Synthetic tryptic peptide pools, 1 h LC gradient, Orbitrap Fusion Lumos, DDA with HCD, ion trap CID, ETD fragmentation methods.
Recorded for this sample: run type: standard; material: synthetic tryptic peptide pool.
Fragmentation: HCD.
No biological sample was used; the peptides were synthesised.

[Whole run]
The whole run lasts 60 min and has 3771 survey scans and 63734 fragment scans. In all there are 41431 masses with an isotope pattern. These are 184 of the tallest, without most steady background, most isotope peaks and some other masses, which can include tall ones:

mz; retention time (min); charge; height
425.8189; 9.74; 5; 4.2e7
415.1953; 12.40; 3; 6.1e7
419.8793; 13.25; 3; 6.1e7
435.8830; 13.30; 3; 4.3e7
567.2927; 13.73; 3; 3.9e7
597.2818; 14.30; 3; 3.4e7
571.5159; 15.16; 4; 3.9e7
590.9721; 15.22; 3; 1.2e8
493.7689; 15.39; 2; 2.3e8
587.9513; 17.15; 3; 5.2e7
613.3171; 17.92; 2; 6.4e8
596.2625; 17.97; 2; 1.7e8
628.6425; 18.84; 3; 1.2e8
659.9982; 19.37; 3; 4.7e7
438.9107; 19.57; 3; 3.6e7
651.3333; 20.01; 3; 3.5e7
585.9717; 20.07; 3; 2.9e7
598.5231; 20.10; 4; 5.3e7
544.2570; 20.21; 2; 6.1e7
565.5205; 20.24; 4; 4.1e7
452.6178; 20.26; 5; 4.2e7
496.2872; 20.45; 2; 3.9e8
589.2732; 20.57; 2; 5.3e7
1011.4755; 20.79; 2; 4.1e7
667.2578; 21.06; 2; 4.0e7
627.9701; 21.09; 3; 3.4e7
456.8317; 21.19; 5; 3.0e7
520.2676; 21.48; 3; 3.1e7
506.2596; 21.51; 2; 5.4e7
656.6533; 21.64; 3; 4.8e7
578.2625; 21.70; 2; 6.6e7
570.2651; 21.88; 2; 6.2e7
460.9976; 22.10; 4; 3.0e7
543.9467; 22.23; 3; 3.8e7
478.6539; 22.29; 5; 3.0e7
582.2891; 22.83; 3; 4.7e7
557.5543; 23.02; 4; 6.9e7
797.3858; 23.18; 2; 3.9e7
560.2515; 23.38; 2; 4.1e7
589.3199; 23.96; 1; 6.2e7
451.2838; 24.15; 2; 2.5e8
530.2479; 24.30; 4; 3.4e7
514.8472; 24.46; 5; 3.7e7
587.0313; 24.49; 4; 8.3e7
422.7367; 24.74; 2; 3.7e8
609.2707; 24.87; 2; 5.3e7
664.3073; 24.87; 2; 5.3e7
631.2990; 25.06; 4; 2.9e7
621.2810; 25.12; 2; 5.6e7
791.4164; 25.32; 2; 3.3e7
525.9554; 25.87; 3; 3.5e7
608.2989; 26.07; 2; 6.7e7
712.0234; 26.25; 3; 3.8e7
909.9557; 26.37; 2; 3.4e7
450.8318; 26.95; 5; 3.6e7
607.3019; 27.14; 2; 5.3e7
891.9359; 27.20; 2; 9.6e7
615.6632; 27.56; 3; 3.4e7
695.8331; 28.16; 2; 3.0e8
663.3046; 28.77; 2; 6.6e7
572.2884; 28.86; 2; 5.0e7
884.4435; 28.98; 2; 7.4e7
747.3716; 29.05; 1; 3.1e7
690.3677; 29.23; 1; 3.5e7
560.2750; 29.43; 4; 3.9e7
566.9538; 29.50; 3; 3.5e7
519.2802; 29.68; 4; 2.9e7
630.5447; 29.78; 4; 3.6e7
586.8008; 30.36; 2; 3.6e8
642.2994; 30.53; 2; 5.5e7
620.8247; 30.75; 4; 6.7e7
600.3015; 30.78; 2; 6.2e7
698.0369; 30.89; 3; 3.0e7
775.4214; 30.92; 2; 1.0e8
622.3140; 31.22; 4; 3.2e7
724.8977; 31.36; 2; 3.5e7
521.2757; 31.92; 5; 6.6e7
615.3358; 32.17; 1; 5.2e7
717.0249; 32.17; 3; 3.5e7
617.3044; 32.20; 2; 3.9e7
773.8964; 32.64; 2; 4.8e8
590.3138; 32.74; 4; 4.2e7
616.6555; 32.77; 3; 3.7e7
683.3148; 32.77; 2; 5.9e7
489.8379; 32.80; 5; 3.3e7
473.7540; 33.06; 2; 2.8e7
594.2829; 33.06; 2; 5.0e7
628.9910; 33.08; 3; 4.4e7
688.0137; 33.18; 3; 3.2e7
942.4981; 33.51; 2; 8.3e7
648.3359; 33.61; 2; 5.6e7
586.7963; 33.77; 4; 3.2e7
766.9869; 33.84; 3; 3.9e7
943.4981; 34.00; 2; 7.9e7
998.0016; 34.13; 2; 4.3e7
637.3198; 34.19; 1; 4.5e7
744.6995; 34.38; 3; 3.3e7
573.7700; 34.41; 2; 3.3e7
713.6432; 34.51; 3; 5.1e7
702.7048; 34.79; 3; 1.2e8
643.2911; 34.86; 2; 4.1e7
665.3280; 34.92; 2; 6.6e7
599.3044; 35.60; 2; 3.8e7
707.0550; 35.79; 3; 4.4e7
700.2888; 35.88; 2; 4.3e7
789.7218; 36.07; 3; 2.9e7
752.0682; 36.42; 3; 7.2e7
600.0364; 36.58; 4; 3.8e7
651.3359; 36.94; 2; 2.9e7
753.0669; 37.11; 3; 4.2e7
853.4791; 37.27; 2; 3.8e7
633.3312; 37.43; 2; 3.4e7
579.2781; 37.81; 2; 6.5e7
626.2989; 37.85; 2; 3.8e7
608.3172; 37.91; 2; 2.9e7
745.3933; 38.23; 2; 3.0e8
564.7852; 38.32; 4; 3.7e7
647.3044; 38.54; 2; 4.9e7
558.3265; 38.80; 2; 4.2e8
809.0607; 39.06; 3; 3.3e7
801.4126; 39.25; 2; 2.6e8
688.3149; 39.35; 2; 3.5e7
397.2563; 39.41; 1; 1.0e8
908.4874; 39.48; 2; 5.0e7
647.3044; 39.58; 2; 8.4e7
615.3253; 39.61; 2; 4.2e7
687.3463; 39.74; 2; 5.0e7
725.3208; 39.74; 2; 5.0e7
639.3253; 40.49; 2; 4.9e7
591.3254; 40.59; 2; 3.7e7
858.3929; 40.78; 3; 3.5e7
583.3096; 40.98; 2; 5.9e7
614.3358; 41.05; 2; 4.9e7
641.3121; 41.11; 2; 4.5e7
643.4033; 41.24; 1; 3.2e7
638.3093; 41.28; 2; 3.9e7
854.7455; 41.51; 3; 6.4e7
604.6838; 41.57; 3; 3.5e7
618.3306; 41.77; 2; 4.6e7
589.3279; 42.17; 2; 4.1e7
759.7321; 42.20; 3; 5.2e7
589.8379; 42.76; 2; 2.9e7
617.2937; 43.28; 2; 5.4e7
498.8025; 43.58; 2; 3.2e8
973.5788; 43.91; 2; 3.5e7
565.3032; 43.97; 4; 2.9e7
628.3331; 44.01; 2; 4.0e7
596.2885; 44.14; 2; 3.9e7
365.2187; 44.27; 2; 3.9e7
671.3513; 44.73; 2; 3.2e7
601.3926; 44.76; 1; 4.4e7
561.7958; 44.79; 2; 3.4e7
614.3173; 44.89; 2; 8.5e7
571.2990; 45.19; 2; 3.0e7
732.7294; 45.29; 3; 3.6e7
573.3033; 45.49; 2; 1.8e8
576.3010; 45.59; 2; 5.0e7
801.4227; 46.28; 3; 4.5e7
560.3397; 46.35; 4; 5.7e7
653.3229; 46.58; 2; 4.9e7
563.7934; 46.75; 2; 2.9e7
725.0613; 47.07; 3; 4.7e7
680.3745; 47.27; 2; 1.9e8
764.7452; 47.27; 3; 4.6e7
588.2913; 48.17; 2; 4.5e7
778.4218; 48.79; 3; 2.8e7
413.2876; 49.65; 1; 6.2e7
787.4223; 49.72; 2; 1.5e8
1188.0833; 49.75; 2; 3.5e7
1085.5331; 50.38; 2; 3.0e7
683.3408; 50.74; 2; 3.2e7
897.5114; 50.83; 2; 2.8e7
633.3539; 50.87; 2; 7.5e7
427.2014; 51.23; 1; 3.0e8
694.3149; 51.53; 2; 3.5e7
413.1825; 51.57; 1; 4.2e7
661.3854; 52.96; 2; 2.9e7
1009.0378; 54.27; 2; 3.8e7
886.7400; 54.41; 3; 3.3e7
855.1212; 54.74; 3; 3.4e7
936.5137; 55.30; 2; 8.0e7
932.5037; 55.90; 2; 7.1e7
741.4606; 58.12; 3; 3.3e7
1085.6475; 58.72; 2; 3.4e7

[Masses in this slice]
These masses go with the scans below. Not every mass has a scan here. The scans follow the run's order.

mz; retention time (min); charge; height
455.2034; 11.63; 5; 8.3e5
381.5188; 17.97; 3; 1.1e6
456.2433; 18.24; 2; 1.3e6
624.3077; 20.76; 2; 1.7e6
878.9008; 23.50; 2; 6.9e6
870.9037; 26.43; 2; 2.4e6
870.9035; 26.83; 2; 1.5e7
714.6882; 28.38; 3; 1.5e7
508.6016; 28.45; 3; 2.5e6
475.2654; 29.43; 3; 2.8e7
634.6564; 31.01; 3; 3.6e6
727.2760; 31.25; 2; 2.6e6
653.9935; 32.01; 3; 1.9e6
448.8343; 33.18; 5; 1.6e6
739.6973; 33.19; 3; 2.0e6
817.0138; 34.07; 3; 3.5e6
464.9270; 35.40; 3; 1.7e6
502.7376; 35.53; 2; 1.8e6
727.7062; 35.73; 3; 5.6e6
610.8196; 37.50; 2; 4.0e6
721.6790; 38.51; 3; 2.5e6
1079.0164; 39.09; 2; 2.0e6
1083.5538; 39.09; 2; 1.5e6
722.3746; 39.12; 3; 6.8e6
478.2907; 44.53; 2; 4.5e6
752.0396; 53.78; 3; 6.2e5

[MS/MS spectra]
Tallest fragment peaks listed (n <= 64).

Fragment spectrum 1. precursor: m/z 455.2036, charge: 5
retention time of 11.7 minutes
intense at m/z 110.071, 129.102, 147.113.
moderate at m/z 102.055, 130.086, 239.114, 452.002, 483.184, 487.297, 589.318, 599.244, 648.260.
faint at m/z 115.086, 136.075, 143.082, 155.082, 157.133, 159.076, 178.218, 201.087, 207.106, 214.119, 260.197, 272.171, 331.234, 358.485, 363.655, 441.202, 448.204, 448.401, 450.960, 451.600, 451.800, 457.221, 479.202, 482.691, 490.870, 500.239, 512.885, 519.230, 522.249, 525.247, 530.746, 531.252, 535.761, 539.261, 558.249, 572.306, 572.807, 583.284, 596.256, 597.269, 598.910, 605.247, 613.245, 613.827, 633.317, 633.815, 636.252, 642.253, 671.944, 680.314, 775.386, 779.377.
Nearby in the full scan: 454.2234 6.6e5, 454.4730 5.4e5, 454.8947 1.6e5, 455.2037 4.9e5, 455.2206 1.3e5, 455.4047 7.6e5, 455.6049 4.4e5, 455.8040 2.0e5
Best match: HTEDTDHQHTASHGEEEALK
Confidence: 0.99
Annotated peaks:
102.055: E immonium
110.071: H immonium
129.102: y1-H2O
130.086: y1-NH3
147.113: y1
159.076: AS internal
201.087: EA internal
239.114: b2
260.197: y2
331.234: y3
448.204: y8-NH3^2+
451.600: precursor-H2O^5+
451.800: precursor-NH3^5+
452.002: precursor-NH3^5+ isotope
482.691: b8^2+
483.184: b4
500.239: y9^2+
525.247: y14^3+
535.761: y10^2+
589.318: y5
597.269: y16^3+
775.386: y7

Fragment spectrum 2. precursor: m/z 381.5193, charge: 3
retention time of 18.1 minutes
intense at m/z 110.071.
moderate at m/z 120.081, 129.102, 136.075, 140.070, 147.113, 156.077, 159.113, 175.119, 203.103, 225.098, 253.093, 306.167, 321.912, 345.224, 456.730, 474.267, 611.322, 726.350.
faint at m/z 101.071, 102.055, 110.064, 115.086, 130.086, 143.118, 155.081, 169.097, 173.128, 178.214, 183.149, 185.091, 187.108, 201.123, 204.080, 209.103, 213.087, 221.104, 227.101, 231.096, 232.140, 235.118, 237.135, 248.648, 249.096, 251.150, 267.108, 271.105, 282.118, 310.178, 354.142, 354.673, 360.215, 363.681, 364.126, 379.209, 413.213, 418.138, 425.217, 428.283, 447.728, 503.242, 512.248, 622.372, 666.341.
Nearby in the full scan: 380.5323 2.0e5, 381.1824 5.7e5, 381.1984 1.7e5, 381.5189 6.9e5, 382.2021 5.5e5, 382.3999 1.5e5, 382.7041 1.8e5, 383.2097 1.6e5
Best match: TESVDHELGR
Confidence: 0.99
Annotated peaks:
102.055: E immonium
110.071: H immonium
159.113: SV-CO internal
169.097: SV-H2O internal
175.119: y1
187.108: SV internal
203.103: a2
213.087: b2-H2O
225.098: DH-CO internal
231.096: b2
232.140: y2
249.096: HE-H2O internal
253.093: DH internal
267.108: HE internal
306.167: y5^2+
345.224: y3
354.673: y6-H2O^2+
363.681: y6^2+
413.213: y7^2+
447.728: y8-H2O^2+
456.730: y8^2+
474.267: y4
512.248: y9-H2O^2+
611.322: y5
726.350: y6

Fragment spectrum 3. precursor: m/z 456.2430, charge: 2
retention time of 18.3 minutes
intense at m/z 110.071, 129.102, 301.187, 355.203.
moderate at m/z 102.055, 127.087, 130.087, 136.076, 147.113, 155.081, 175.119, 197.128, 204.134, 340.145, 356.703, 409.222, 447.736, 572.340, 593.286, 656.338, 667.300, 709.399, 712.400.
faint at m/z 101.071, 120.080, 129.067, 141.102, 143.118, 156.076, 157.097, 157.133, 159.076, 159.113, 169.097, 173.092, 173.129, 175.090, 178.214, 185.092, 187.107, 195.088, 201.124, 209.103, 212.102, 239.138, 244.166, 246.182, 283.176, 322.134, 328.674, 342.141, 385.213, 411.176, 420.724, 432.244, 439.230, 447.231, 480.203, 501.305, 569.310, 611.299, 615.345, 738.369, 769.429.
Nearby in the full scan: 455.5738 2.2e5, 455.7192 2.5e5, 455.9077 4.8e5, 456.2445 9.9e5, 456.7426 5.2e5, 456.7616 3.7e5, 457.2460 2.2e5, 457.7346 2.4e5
Best match: AMHASLPGK
Confidence: 0.99
Annotated peaks:
110.071: H immonium
127.087: PG-CO internal
129.102: y1-H2O
130.087: y1-NH3
147.113: y1
155.081: PG internal
159.076: AS internal
173.129: SL-CO internal
175.090: a2
187.107: y2-NH3
201.124: SL internal
204.134: y2
209.103: HA internal
283.176: y3-H2O
301.187: y3
322.134: b3-H2O
340.145: b3
355.203: y7^2+
409.222: HASL internal
420.724: y8^2+
480.203: b5-H2O
501.305: y5
572.340: y6
593.286: b6-H2O
611.299: b6
709.399: y7

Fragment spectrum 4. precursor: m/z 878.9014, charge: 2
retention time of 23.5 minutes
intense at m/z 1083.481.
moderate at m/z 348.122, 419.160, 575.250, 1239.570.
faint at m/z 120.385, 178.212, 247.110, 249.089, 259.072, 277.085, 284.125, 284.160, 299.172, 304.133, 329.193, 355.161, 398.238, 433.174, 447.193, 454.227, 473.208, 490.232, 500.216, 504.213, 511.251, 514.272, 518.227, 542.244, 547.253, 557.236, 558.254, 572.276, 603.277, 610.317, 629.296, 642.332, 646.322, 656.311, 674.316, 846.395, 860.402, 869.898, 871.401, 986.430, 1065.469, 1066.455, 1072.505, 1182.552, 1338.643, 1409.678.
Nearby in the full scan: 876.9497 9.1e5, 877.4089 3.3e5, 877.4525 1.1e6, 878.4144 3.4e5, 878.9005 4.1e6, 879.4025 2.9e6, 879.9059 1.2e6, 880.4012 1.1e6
Best match: M[+15.9949]EAAVGVPDGGDQGGAGPR
Confidence: 0.99
Annotated peaks:
249.089: a2
259.072: b2-H2O
277.085: b2
284.125: b3-CH4SO
299.172: AAVG internal
329.193: y3
348.122: b3
355.161: b4-CH4SO
419.160: b4
454.227: b5-CH4SO
490.232: a5
500.216: b5-H2O
511.251: b6-CH4SO
514.272: y6
518.227: b5
542.244: y12^2+
547.253: a6
557.236: b6-H2O
575.250: b6
610.317: b7-CH4SO
642.332: y7
646.322: a7
656.311: b7-H2O
674.316: b7
869.898: precursor-H2O^2+
871.401: y10
986.430: y11
1065.469: y12-H2O
1066.455: y12-NH3
1083.481: y12
1182.552: y13
1239.570: y14
1338.643: y15
1409.678: y16

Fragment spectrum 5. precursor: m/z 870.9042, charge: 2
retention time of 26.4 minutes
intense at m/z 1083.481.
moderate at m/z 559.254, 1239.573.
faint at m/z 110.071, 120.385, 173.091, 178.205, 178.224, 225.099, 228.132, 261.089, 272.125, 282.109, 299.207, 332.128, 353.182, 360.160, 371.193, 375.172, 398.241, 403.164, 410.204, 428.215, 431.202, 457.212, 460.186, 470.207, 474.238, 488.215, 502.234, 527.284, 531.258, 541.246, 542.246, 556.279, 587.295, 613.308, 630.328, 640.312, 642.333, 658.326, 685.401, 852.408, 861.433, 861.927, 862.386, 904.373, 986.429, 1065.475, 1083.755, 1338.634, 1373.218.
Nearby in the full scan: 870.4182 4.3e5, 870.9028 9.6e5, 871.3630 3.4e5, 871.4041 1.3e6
Relative to scan 4, this peptide measures about 15.99 Da lighter. Recurring here: scan 4's y7, y11, y12, y12^2+, y14 and y15. Shifted by that mass: scan 4's b2 to 261.089, b3 to 332.128, b4 to 403.164, b5 to 502.234, b6 to 559.254.
Best match: MEAAVGVPDGGDQGGAGPR
Confidence: 0.90
Annotated peaks:
228.132: AVG internal
261.089: b2
272.125: EAA internal
332.128: b3
371.193: EAAV internal
375.172: a4
403.164: b4
474.238: a5
502.234: b5
531.258: a6
541.246: b6-H2O
542.246: y12^2+
559.254: b6
630.328: a7
640.312: b7-H2O
642.333: y7
658.326: b7
862.386: precursor-NH3^2+
986.429: y11
1065.475: y12-H2O
1083.481: y12
1239.573: y14
1338.634: y15

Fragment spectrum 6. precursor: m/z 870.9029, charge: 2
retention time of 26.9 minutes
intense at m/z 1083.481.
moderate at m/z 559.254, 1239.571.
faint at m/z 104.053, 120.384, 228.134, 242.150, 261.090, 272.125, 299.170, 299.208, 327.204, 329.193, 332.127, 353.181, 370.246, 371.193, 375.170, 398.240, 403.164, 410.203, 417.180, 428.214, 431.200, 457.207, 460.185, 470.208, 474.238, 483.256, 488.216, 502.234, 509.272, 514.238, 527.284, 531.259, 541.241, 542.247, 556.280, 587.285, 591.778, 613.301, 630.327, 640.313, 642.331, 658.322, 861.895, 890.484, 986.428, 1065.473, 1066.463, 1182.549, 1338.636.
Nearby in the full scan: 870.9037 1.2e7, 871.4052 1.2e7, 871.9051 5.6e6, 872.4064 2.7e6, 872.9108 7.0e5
The same precursor as scan 5 and at about the same time. Shared peaks include scan 5's b6, b7, y7, y11, y12, y12^2+, y14 and y15.
Best match: MEAAVGVPDGGDQGGAGPR
Confidence: 0.99
Annotated peaks:
104.053: M immonium
228.134: AVG internal
242.150: AAV internal
261.090: b2
272.125: EAA internal
299.170: AAVG internal
327.204: AVGV internal
329.193: y3
332.127: b3
371.193: EAAV internal
375.170: a4
403.164: b4
474.238: a5
502.234: b5
531.259: a6
541.241: b6-H2O
542.247: y12^2+
559.254: b6
591.778: y13^2+
630.327: a7
640.313: b7-H2O
642.331: y7
658.322: b7
861.895: precursor-H2O^2+
986.428: y11
1065.473: y12-H2O
1066.463: y12-NH3
1083.481: y12
1182.549: y13
1239.571: y14
1338.636: y15

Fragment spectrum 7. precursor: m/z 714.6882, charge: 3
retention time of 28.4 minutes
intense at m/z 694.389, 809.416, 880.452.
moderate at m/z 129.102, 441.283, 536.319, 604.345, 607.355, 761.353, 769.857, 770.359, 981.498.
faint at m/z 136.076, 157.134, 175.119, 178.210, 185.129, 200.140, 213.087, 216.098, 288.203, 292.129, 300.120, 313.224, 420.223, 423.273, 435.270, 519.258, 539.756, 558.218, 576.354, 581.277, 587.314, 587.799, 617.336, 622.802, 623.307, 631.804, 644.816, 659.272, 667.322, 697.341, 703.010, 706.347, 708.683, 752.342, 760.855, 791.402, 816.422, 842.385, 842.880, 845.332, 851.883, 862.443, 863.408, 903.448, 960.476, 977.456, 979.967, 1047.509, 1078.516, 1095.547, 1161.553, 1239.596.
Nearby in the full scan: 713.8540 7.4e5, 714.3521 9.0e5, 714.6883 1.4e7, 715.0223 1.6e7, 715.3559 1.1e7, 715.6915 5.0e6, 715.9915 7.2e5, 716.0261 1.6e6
Best match: not identified

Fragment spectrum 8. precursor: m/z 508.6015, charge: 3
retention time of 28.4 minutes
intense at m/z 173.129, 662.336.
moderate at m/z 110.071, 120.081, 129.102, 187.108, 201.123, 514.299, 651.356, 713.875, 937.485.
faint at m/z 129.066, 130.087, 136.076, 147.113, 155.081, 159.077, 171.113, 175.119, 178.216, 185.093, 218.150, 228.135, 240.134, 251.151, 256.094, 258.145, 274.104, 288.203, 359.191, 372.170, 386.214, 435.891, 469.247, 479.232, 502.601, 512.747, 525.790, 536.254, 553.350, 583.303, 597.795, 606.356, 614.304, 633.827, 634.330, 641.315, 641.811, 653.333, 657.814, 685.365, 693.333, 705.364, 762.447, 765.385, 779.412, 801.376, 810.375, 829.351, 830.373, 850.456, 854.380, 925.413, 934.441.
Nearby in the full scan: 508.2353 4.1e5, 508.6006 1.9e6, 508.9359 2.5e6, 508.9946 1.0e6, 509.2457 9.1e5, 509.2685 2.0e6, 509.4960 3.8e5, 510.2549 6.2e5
Best match: SIGTDISAQHPELR
Confidence: 0.99
Annotated peaks:
110.071: H immonium
159.077: GT internal
171.113: IG internal
173.129: a2
175.119: y1
201.123: b2
240.134: b3-H2O
256.094: GTD-H2O internal
258.145: b3
274.104: GTD internal
288.203: y2
359.191: b4
469.247: y8^2+
502.601: precursor-H2O^3+
514.299: y4
525.790: y9^2+
583.303: y10^2+
633.827: y11^2+
634.330: y5-NH3
651.356: y5
653.333: y12-H2O^2+
662.336: y12^2+
779.412: y6
850.456: y7
937.485: y8

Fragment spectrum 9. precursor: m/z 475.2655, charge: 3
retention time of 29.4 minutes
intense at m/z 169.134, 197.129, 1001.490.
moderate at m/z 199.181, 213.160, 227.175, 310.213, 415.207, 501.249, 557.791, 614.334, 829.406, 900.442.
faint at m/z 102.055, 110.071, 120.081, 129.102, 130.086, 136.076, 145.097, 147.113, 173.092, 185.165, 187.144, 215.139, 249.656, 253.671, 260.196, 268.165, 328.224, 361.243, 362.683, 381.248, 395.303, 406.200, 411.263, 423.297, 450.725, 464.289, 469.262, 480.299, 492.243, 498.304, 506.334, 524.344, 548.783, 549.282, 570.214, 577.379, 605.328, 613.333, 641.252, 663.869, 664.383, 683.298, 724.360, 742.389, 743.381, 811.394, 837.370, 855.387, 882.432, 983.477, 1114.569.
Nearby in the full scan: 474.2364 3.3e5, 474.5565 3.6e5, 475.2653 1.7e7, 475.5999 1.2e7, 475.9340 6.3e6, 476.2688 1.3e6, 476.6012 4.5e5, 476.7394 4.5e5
Best match: PVLITASEDHTLK
Confidence: 0.99
Annotated peaks:
102.055: E immonium
110.071: H immonium
129.102: y1-H2O
130.086: y1-NH3
145.097: TA-CO internal
147.113: y1
169.134: a2
173.092: TA internal
185.165: VL-CO internal
187.144: IT-CO internal
197.129: b2
199.181: LI-CO internal
213.160: VL internal
215.139: IT internal
227.175: LI internal
249.656: y4^2+
260.196: y2
310.213: b3
328.224: LIT internal
361.243: y3
362.683: y6-H2O^2+
395.303: a4
406.200: y7-H2O^2+
415.207: y7^2+
423.297: b4
450.725: y8^2+
469.262: precursor-H2O^3+
480.299: y4-H2O
492.243: y9-H2O^2+
498.304: y4
501.249: y9^2+
506.334: b5-H2O
524.344: b5
548.783: y10-H2O^2+
549.282: y10-NH3^2+
557.791: y10^2+
605.328: y11-H2O^2+
613.333: y5
614.334: y11^2+
663.869: y12^2+
724.360: y6-H2O
811.394: y7-H2O
829.406: y7
882.432: y8-H2O
900.442: y8
983.477: y9-H2O
1001.490: y9
1114.569: y10

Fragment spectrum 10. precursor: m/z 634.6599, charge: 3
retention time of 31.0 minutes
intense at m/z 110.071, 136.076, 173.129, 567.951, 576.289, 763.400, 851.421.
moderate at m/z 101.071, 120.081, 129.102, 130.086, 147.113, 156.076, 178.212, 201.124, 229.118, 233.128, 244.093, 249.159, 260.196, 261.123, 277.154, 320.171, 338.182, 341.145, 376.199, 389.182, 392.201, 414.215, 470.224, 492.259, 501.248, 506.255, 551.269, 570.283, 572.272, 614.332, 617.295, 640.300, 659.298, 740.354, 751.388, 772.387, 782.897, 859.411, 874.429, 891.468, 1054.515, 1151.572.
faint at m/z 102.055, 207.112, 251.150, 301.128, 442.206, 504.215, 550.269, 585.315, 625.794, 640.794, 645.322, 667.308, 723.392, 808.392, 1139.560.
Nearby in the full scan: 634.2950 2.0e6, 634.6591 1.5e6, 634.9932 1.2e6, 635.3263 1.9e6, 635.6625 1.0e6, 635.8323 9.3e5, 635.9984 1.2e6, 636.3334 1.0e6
Best match: SLHYIHPYQPNEYLK
Confidence: 0.99
Annotated peaks:
101.071: Q immonium
102.055: E immonium
110.071: H immonium
129.102: y1-H2O
130.086: y1-NH3
136.076: Y immonium
147.113: y1
173.129: a2
201.124: b2
233.128: PY-CO internal
244.093: NE internal
249.159: YI-CO internal
251.150: LH internal
260.196: y2
261.123: PY internal
277.154: YI internal
301.128: HY internal
320.171: b3-H2O
338.182: b3
341.145: PNE internal
376.199: b6^2+
389.182: PYQ internal
414.215: LHY internal
501.248: b4
504.215: PNEY internal
506.255: b8^2+
551.269: HYIH internal
567.951: y13^3+
570.283: b9^2+
576.289: y9^2+
614.332: b5
617.295: PNEYL internal
723.392: a6
740.354: b12^2+
751.388: b6
763.400: y6
782.897: y12^2+
851.421: y13^2+
874.429: y7-NH3
891.468: y7
1054.515: y8
1139.560: b9
1151.572: y9

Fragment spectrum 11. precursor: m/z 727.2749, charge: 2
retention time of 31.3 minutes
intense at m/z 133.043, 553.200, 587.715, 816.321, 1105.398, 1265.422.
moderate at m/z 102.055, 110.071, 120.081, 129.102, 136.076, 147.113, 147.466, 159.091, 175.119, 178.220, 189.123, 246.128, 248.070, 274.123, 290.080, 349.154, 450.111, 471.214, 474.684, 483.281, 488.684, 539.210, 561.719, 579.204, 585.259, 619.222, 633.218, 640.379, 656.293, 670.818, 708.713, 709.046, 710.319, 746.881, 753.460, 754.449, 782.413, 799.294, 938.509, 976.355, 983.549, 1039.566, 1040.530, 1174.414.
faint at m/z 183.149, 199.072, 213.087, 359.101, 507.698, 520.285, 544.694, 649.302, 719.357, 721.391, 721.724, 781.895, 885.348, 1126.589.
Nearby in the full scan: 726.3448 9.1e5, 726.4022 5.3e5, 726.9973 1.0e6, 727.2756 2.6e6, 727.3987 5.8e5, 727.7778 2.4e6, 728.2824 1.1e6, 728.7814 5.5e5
Best match: WFHNAC[+57.0215]C[+57.0215]EC[+57.0215]IG
Confidence: 0.99
Annotated peaks:
102.055: E immonium
110.071: H immonium
120.081: F immonium
133.043: C(cam) immonium
159.091: W immonium
189.123: y2
349.154: y3
450.111: C[+57.0215]C[+57.0215]E internal
471.214: b3
488.684: b7^2+
544.694: b8-NH3^2+
553.200: b8^2+
585.259: b4
633.218: b9^2+
656.293: b5
799.294: b6-NH3
816.321: b6
976.355: b7
1105.398: b8
1265.422: b9

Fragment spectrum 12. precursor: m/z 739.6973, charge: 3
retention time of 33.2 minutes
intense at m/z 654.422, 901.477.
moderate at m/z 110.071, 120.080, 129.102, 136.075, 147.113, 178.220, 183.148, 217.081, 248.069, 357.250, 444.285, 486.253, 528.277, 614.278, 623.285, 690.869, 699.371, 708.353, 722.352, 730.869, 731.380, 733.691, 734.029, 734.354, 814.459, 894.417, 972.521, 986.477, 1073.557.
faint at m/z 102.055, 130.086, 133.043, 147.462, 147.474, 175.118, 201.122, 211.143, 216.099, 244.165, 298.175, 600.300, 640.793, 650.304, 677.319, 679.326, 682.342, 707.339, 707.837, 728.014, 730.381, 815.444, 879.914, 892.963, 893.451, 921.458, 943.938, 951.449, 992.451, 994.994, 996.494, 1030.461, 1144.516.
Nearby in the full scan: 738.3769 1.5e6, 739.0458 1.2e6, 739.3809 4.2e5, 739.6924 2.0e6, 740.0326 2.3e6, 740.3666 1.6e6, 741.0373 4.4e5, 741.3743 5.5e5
Best match: DEKLNVSDENTASC[+57.0215]PLSPIK
Confidence: 0.99
Annotated peaks:
102.055: E immonium
129.102: y1-H2O
130.086: y1-NH3
133.043: C(cam) immonium
147.113: y1
183.148: PL-CO internal
201.122: LS internal
211.143: PL internal
216.099: NT internal
217.081: a2
248.069: SC[+57.0215] internal
298.175: PLS internal
357.250: y3
444.285: y4
486.253: b4
528.277: y10-H2O^2+
600.300: b5
614.278: b11-H2O^2+
623.285: b11^2+
654.422: y6
682.342: b6-NH3
699.371: b6
707.339: y13-H2O^2+
707.837: y13-NH3^2+
733.691: precursor-H2O^3+
734.029: precursor-NH3^3+
734.354: precursor-NH3^3+ isotope
814.459: y7
901.477: y8
972.521: y9
1030.461: b9
1073.557: y10
1144.516: b10

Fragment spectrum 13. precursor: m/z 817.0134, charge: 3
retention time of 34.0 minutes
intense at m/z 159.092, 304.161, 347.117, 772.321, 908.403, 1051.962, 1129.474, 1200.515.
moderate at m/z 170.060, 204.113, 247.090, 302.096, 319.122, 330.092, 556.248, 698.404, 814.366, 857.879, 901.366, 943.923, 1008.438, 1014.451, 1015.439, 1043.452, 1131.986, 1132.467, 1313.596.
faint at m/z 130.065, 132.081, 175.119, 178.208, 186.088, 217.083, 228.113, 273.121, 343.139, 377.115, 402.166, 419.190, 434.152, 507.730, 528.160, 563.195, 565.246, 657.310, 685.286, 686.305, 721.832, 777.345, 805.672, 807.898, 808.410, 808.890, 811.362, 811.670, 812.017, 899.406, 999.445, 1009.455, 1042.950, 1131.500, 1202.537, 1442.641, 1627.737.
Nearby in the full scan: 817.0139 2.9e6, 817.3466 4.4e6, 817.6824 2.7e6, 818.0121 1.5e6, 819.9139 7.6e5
Best match: WC[+57.0215]SEATSGQELADLESEHDER
Confidence: 0.99
Annotated peaks:
159.092: W immonium
175.119: y1
186.088: GQ internal
217.083: SE internal
273.121: SGQ internal
304.161: y2
319.122: a2
347.117: b2
377.115: C[+57.0215]SE internal
402.166: y3-NH3
419.190: y3
434.152: b3
507.730: y8^2+
556.248: y4
563.195: b4
565.246: y9^2+
657.310: y11^2+
685.286: y5
721.832: y12^2+
772.321: y6
777.345: y13-NH3^2+
814.366: y14^2+
857.879: y15^2+
899.406: y16-H2O^2+
901.366: y7
908.403: y16^2+
943.923: y17^2+
999.445: y18-H2O^2+
1008.438: y18^2+
1014.451: y8
1015.439: y8 isotope
1042.950: y19-H2O^2+
1043.452: y19-NH3^2+
1051.962: y19^2+
1129.474: y9
1131.986: y20^2+
1200.515: y10
1313.596: y11
1442.641: y12
1627.737: y14

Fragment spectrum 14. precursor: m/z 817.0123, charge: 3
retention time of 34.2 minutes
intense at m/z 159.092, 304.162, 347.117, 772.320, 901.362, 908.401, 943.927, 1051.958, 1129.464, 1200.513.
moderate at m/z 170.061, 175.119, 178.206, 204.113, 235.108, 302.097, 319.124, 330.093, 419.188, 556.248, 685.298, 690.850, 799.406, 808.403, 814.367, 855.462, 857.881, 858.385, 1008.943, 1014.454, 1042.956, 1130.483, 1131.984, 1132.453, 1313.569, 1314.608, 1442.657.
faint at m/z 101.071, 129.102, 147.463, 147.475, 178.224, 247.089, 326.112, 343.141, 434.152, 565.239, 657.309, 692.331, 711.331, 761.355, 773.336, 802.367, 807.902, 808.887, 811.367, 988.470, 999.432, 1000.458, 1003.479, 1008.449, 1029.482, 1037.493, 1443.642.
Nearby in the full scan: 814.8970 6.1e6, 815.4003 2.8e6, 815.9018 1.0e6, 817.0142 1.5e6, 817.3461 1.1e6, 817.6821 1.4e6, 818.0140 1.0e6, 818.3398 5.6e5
The same precursor as scan 13 and at about the same time. The peaks in common include that scan's y12, y14^2+, y15^2+, y16^2+, y17^2+, y18^2+, y19^2+ and y20^2+.
Best match: WC[+57.0215]SEATSGQELADLESEHDER
Confidence: 0.99
Annotated peaks:
101.071: Q immonium
159.092: W immonium
175.119: y1
304.162: y2
319.124: a2
343.141: y5^2+
347.117: b2
419.188: y3
434.152: b3
556.248: y4
565.239: y9^2+
657.309: y11^2+
685.298: y5
772.320: y6
773.336: y6 isotope
814.367: y14^2+
857.881: y15^2+
858.385: y15^2+ isotope
901.362: y7
908.401: y16^2+
943.927: y17^2+
999.432: y18-H2O^2+
1008.449: y18^2+
1014.454: y8
1042.956: y19-H2O^2+
1051.958: y19^2+
1129.464: y9
1130.483: y9 isotope
1131.984: y20^2+
1200.513: y10
1313.569: y11
1442.657: y12
1443.642: y12 isotope

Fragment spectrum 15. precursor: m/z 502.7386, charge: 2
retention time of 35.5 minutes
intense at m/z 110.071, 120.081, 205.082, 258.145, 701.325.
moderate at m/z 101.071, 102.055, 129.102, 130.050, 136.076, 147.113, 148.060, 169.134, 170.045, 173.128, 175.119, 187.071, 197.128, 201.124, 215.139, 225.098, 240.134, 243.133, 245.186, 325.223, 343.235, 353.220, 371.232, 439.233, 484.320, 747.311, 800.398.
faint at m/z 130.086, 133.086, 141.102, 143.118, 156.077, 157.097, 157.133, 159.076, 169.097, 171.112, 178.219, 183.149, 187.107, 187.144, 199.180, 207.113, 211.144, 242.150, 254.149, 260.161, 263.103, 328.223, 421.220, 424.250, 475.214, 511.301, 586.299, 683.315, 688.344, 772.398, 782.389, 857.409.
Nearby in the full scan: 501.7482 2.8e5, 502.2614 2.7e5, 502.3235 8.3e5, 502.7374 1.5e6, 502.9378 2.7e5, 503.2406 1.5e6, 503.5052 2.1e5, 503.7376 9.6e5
Best match: HSTIFDVGE
Confidence: 0.99
Annotated peaks:
102.055: E immonium
110.071: H immonium
120.081: F immonium
130.050: y1-H2O
148.060: y1
187.071: y2-H2O
205.082: y2
225.098: b2
421.220: b4-H2O
439.233: b4
586.299: b5
683.315: b6-H2O
701.325: b6
772.398: a7
782.389: b7-H2O
800.398: b7
857.409: b8

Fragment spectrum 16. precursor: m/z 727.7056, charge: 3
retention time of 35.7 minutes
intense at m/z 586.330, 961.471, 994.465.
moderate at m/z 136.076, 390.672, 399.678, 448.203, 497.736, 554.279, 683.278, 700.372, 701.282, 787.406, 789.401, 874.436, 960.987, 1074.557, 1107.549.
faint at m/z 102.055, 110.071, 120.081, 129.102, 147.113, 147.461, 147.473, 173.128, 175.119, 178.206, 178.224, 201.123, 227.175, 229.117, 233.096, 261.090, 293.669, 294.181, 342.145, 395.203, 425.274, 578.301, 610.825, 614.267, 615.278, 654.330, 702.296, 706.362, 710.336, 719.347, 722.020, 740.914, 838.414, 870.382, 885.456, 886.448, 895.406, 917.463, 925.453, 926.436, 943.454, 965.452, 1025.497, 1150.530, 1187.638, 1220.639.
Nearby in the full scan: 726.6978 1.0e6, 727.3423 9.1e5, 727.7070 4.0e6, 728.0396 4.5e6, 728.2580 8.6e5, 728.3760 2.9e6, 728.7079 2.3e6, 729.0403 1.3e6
Best match: HSM[+15.9949]EISPPVLISSSNPTAAAR
Confidence: 0.99
Annotated peaks:
102.055: E immonium
110.071: H immonium
173.128: IS-CO internal
175.119: y1
201.123: IS internal
227.175: LI internal
293.669: y6^2+
294.181: PPV internal
342.145: b6-H2O^2+
390.672: b7-H2O^2+
399.678: b7^2+
448.203: b8^2+
497.736: b9^2+
554.279: b10^2+
586.330: y6
610.825: b11^2+
614.267: b5
615.278: b5 isotope
654.330: b12^2+
683.278: b6-H2O
700.372: y7
706.362: precursor-CH4SO^3+
722.020: precursor-NH3^3+
740.914: y15^2+
787.406: y8
838.414: b16-NH3^2+
874.436: y9
895.406: b8
943.454: y10-H2O
961.471: y10
994.465: b9
1074.557: y11
1107.549: b10
1187.638: y12
1220.639: b11

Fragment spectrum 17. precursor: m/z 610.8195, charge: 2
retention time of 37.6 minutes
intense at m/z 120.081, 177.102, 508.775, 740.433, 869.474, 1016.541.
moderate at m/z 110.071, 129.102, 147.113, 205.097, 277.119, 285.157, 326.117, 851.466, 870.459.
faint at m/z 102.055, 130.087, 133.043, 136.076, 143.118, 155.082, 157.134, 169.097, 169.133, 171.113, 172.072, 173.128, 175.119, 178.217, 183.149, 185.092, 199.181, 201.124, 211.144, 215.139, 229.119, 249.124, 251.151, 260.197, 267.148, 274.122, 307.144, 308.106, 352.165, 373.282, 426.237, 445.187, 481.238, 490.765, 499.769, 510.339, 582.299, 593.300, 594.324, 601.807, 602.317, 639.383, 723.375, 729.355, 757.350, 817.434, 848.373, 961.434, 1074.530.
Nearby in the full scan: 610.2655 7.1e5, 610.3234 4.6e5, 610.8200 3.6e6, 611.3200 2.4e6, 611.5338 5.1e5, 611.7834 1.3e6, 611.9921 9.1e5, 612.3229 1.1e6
Best match: GFFETEHLLK
Confidence: 0.99
Annotated peaks:
102.055: E immonium
110.071: H immonium
120.081: F immonium
129.102: y1-H2O
130.087: y1-NH3
147.113: y1
177.102: a2
205.097: b2
249.124: FE-CO internal
251.151: HL internal
260.197: y2
277.119: FE internal
352.165: b3
373.282: y3
426.237: y7-H2O^2+
481.238: TEHL internal
499.769: y8-H2O^2+
508.775: y8^2+
510.339: y4
582.299: y9^2+
601.807: precursor-H2O^2+
602.317: precursor-NH3^2+
639.383: y5
740.433: y6
851.466: y7-H2O
869.474: y7
961.434: b8
1016.541: y8
1074.530: b9

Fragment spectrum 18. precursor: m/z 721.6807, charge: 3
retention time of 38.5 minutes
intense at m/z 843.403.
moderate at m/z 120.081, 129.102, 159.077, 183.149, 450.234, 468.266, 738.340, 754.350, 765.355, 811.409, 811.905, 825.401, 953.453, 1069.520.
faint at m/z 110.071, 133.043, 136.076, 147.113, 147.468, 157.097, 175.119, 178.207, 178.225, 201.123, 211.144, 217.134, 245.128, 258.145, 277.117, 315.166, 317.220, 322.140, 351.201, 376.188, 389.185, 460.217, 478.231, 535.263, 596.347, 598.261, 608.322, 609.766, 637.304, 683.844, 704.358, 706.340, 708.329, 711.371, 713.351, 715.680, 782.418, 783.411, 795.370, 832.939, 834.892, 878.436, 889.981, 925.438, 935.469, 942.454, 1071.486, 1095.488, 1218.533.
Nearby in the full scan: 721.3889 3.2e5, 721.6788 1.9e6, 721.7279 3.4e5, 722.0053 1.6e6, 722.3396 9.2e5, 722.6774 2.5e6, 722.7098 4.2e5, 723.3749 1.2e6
Best match: unassigned

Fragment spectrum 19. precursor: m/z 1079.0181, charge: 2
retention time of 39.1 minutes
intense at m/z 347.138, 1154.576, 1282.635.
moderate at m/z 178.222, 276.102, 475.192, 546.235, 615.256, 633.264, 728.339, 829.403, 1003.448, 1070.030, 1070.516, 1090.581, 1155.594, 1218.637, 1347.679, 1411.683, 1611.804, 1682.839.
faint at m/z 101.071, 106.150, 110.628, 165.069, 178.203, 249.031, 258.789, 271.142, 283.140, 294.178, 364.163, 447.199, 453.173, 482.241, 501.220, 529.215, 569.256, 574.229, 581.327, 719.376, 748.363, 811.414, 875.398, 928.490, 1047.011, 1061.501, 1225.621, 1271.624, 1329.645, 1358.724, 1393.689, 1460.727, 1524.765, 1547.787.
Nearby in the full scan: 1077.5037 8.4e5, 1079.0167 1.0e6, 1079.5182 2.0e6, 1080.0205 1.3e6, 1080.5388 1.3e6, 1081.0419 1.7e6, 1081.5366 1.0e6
Best match: M[+15.9949]QAQASIEGAPEVTM[+15.9949]SSLFK
Confidence: 0.99
Annotated peaks:
101.071: Q immonium
271.142: AQA internal
276.102: b2
283.140: b3-CH4SO
294.178: y2
347.138: b3
447.199: a4
475.192: b4
482.241: b5-CH4SO
529.215: b5-NH3
546.235: b5
581.327: y5
615.256: b6-H2O
633.264: b6
811.414: y7-H2O
829.403: y7
875.398: b8
928.490: y8
1003.448: b10
1047.011: precursor-CH4SO^2+
1070.030: precursor-H2O^2+
1070.516: precursor-NH3^2+
1090.581: y10-CH4SO
1154.576: y10
1155.594: y10 isotope
1218.637: y12-CH4SO
1225.621: y11
1282.635: y12
1347.679: y13-CH4SO
1393.689: y13-H2O
1411.683: y13
1524.765: y14
1547.787: y15-CH4SO
1611.804: y15
1682.839: y16

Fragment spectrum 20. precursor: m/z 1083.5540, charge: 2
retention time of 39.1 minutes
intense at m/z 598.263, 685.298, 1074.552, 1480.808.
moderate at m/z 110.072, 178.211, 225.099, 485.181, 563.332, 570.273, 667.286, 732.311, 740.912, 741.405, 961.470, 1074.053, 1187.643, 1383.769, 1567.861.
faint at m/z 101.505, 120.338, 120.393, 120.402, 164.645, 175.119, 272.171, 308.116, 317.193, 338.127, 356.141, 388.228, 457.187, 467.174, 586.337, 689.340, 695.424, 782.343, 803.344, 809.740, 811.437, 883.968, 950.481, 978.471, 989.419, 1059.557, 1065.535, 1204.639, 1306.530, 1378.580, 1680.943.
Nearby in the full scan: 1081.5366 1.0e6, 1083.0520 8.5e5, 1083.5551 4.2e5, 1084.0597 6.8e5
Best match: HSMEISPPVLISSSNPTAAAR as its M+1 isotope
Confidence: 0.99
Annotated peaks:
110.072: H immonium
175.119: y1
225.099: b2
317.193: y3
338.127: b3-H2O
356.141: b3
388.228: y4
457.187: a4
467.174: b4-H2O
485.181: b4
570.273: a5
586.337: y6
598.263: b5
667.286: b6-H2O
685.298: b6
740.912: y15^2+
741.405: y15^2+ isotope
782.343: b7
950.481: a9
961.470: y10
978.471: b9
1074.053: precursor-H2O^2+
1074.552: y11
1187.643: y12
1204.639: b11
1383.769: y14
1480.808: y15
1567.861: y16
1680.943: y17

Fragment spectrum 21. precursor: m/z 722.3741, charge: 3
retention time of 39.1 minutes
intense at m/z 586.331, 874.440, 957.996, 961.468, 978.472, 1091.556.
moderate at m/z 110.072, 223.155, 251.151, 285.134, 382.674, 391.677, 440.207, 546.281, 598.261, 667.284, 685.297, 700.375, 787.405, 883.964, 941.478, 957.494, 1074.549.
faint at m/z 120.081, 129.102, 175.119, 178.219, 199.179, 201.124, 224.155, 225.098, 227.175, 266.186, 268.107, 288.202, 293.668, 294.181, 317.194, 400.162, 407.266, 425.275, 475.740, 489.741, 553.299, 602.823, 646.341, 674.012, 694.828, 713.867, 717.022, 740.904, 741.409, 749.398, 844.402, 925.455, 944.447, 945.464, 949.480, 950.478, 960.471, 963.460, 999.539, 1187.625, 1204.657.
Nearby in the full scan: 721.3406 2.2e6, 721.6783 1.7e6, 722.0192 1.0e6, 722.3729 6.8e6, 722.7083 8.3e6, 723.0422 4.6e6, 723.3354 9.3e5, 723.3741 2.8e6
Compared with scan 16, this peptide measures about 15.99 Da lighter. Shared peaks include that scan's y6^2+, y7, y8, y9, y10, y11, y12 and y15^2+. Shifted by that mass, divided by the ion's charge: that scan's b5 to 598.261, b7^2+ to 391.677, b8^2+ to 440.207, b9 to 978.472, b9^2+ to 489.741.
Best match: HSMEISPPVLISSSNPTAAAR
Confidence: 0.99
Annotated peaks:
110.072: H immonium
175.119: y1
199.179: LI-CO internal
201.124: IS internal
225.098: b2
227.175: LI internal
293.668: y6^2+
294.181: PPV internal
317.194: y3
382.674: b7-H2O^2+
391.677: b7^2+
407.266: PPVL internal
440.207: b8^2+
489.741: b9^2+
546.281: b10^2+
586.331: y6
598.261: b5
602.823: b11^2+
646.341: b12^2+
667.284: b6-H2O
685.297: b6
700.375: y7
740.904: y15^2+
741.409: y15^2+ isotope
787.405: y8
874.440: y9
944.447: y10-NH3
945.464: y10-NH3 isotope
950.478: a9
960.471: b19^2+
961.468: y10
978.472: b9
1074.549: y11
1091.556: b10
1187.625: y12
1204.657: b11

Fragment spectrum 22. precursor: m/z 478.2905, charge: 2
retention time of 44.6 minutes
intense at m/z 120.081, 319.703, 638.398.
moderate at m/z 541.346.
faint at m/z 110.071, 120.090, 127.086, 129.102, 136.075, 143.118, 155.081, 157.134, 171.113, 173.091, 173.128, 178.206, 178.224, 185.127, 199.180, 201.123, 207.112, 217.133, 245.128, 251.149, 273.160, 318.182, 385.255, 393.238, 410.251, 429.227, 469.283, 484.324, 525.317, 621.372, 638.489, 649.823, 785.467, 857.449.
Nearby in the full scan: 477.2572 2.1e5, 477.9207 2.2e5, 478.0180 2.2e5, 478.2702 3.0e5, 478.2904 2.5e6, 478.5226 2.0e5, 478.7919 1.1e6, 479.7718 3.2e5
Best match: GLFPGVRPL
Confidence: 0.99
Annotated peaks:
120.081: F immonium
127.086: PG-CO internal
143.118: a2
155.081: PG internal
171.113: b2
217.133: FP-CO internal
245.128: FP internal
318.182: b3
319.703: y6^2+
385.255: y3
393.238: y7^2+
410.251: PGVR internal
469.283: precursor-H2O^2+
484.324: y4
541.346: y5
621.372: y6-NH3
638.398: y6
785.467: y7

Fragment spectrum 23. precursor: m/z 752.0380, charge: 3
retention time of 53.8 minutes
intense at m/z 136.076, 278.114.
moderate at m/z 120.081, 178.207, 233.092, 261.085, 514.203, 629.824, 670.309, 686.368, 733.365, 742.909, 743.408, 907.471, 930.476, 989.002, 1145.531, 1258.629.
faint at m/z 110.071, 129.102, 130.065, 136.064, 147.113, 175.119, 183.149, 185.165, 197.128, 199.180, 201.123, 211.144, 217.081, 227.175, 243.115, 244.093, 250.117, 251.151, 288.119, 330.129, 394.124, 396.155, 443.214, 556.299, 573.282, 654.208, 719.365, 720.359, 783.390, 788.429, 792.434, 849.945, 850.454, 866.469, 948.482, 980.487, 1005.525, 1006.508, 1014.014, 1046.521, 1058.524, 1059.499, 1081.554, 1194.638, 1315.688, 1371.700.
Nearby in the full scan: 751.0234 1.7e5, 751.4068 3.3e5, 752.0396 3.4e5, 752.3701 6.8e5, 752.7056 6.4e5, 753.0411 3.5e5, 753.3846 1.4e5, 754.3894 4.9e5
Best match: YNYDDVLLLSQFIRPHGGM[+15.9949]
Confidence: 0.98
Annotated peaks:
110.071: H immonium
120.081: F immonium
136.076: Y immonium
199.180: LL-CO internal
201.123: LS internal
227.175: LL internal
250.117: a2
261.085: b2-NH3
278.114: b2
330.129: DDV internal
394.124: YDD internal
443.214: DDVL internal
514.203: y5
573.282: y10^2+
629.824: y11^2+
654.208: b5-NH3
670.309: y6
686.368: y12^2+
742.909: y13^2+
743.408: y13^2+ isotope
783.390: y7
792.434: y14^2+
849.945: y15^2+
866.469: y8-CH4SO
907.471: y16^2+
930.476: y8
980.487: y17-NH3^2+
989.002: y17^2+
1058.524: y9
1081.554: y10-CH4SO
1145.531: y10
1194.638: y11-CH4SO
1258.629: y11
1371.700: y12

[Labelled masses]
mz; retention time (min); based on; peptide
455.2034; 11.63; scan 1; HTEDTDHQHTASHGEEEALK
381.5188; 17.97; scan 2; TESVDHELGR
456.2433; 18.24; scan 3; AMHASLPGK
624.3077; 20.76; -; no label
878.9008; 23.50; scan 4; M[+15.9949]EAAVGVPDGGDQGGAGPR
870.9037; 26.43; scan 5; MEAAVGVPDGGDQGGAGPR
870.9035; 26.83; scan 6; MEAAVGVPDGGDQGGAGPR
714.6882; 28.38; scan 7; no label
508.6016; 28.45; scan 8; SIGTDISAQHPELR
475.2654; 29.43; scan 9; PVLITASEDHTLK
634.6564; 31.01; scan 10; SLHYIHPYQPNEYLK
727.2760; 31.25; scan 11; WFHNAC[+57.0215]C[+57.0215]EC[+57.0215]IG
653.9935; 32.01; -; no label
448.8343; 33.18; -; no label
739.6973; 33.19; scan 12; DEKLNVSDENTASC[+57.0215]PLSPIK
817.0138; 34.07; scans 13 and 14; WC[+57.0215]SEATSGQELADLESEHDER
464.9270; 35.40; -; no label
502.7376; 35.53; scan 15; HSTIFDVGE
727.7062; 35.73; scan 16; HSM[+15.9949]EISPPVLISSSNPTAAAR
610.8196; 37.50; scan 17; GFFETEHLLK
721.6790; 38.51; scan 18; no label
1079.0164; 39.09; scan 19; M[+15.9949]QAQASIEGAPEVTM[+15.9949]SSLFK
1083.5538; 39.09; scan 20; HSMEISPPVLISSSNPTAAAR as its M+1 isotope
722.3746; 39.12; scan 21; HSMEISPPVLISSSNPTAAAR
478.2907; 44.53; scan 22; GLFPGVRPL
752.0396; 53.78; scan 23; YNYDDVLLLSQFIRPHGGM[+15.9949]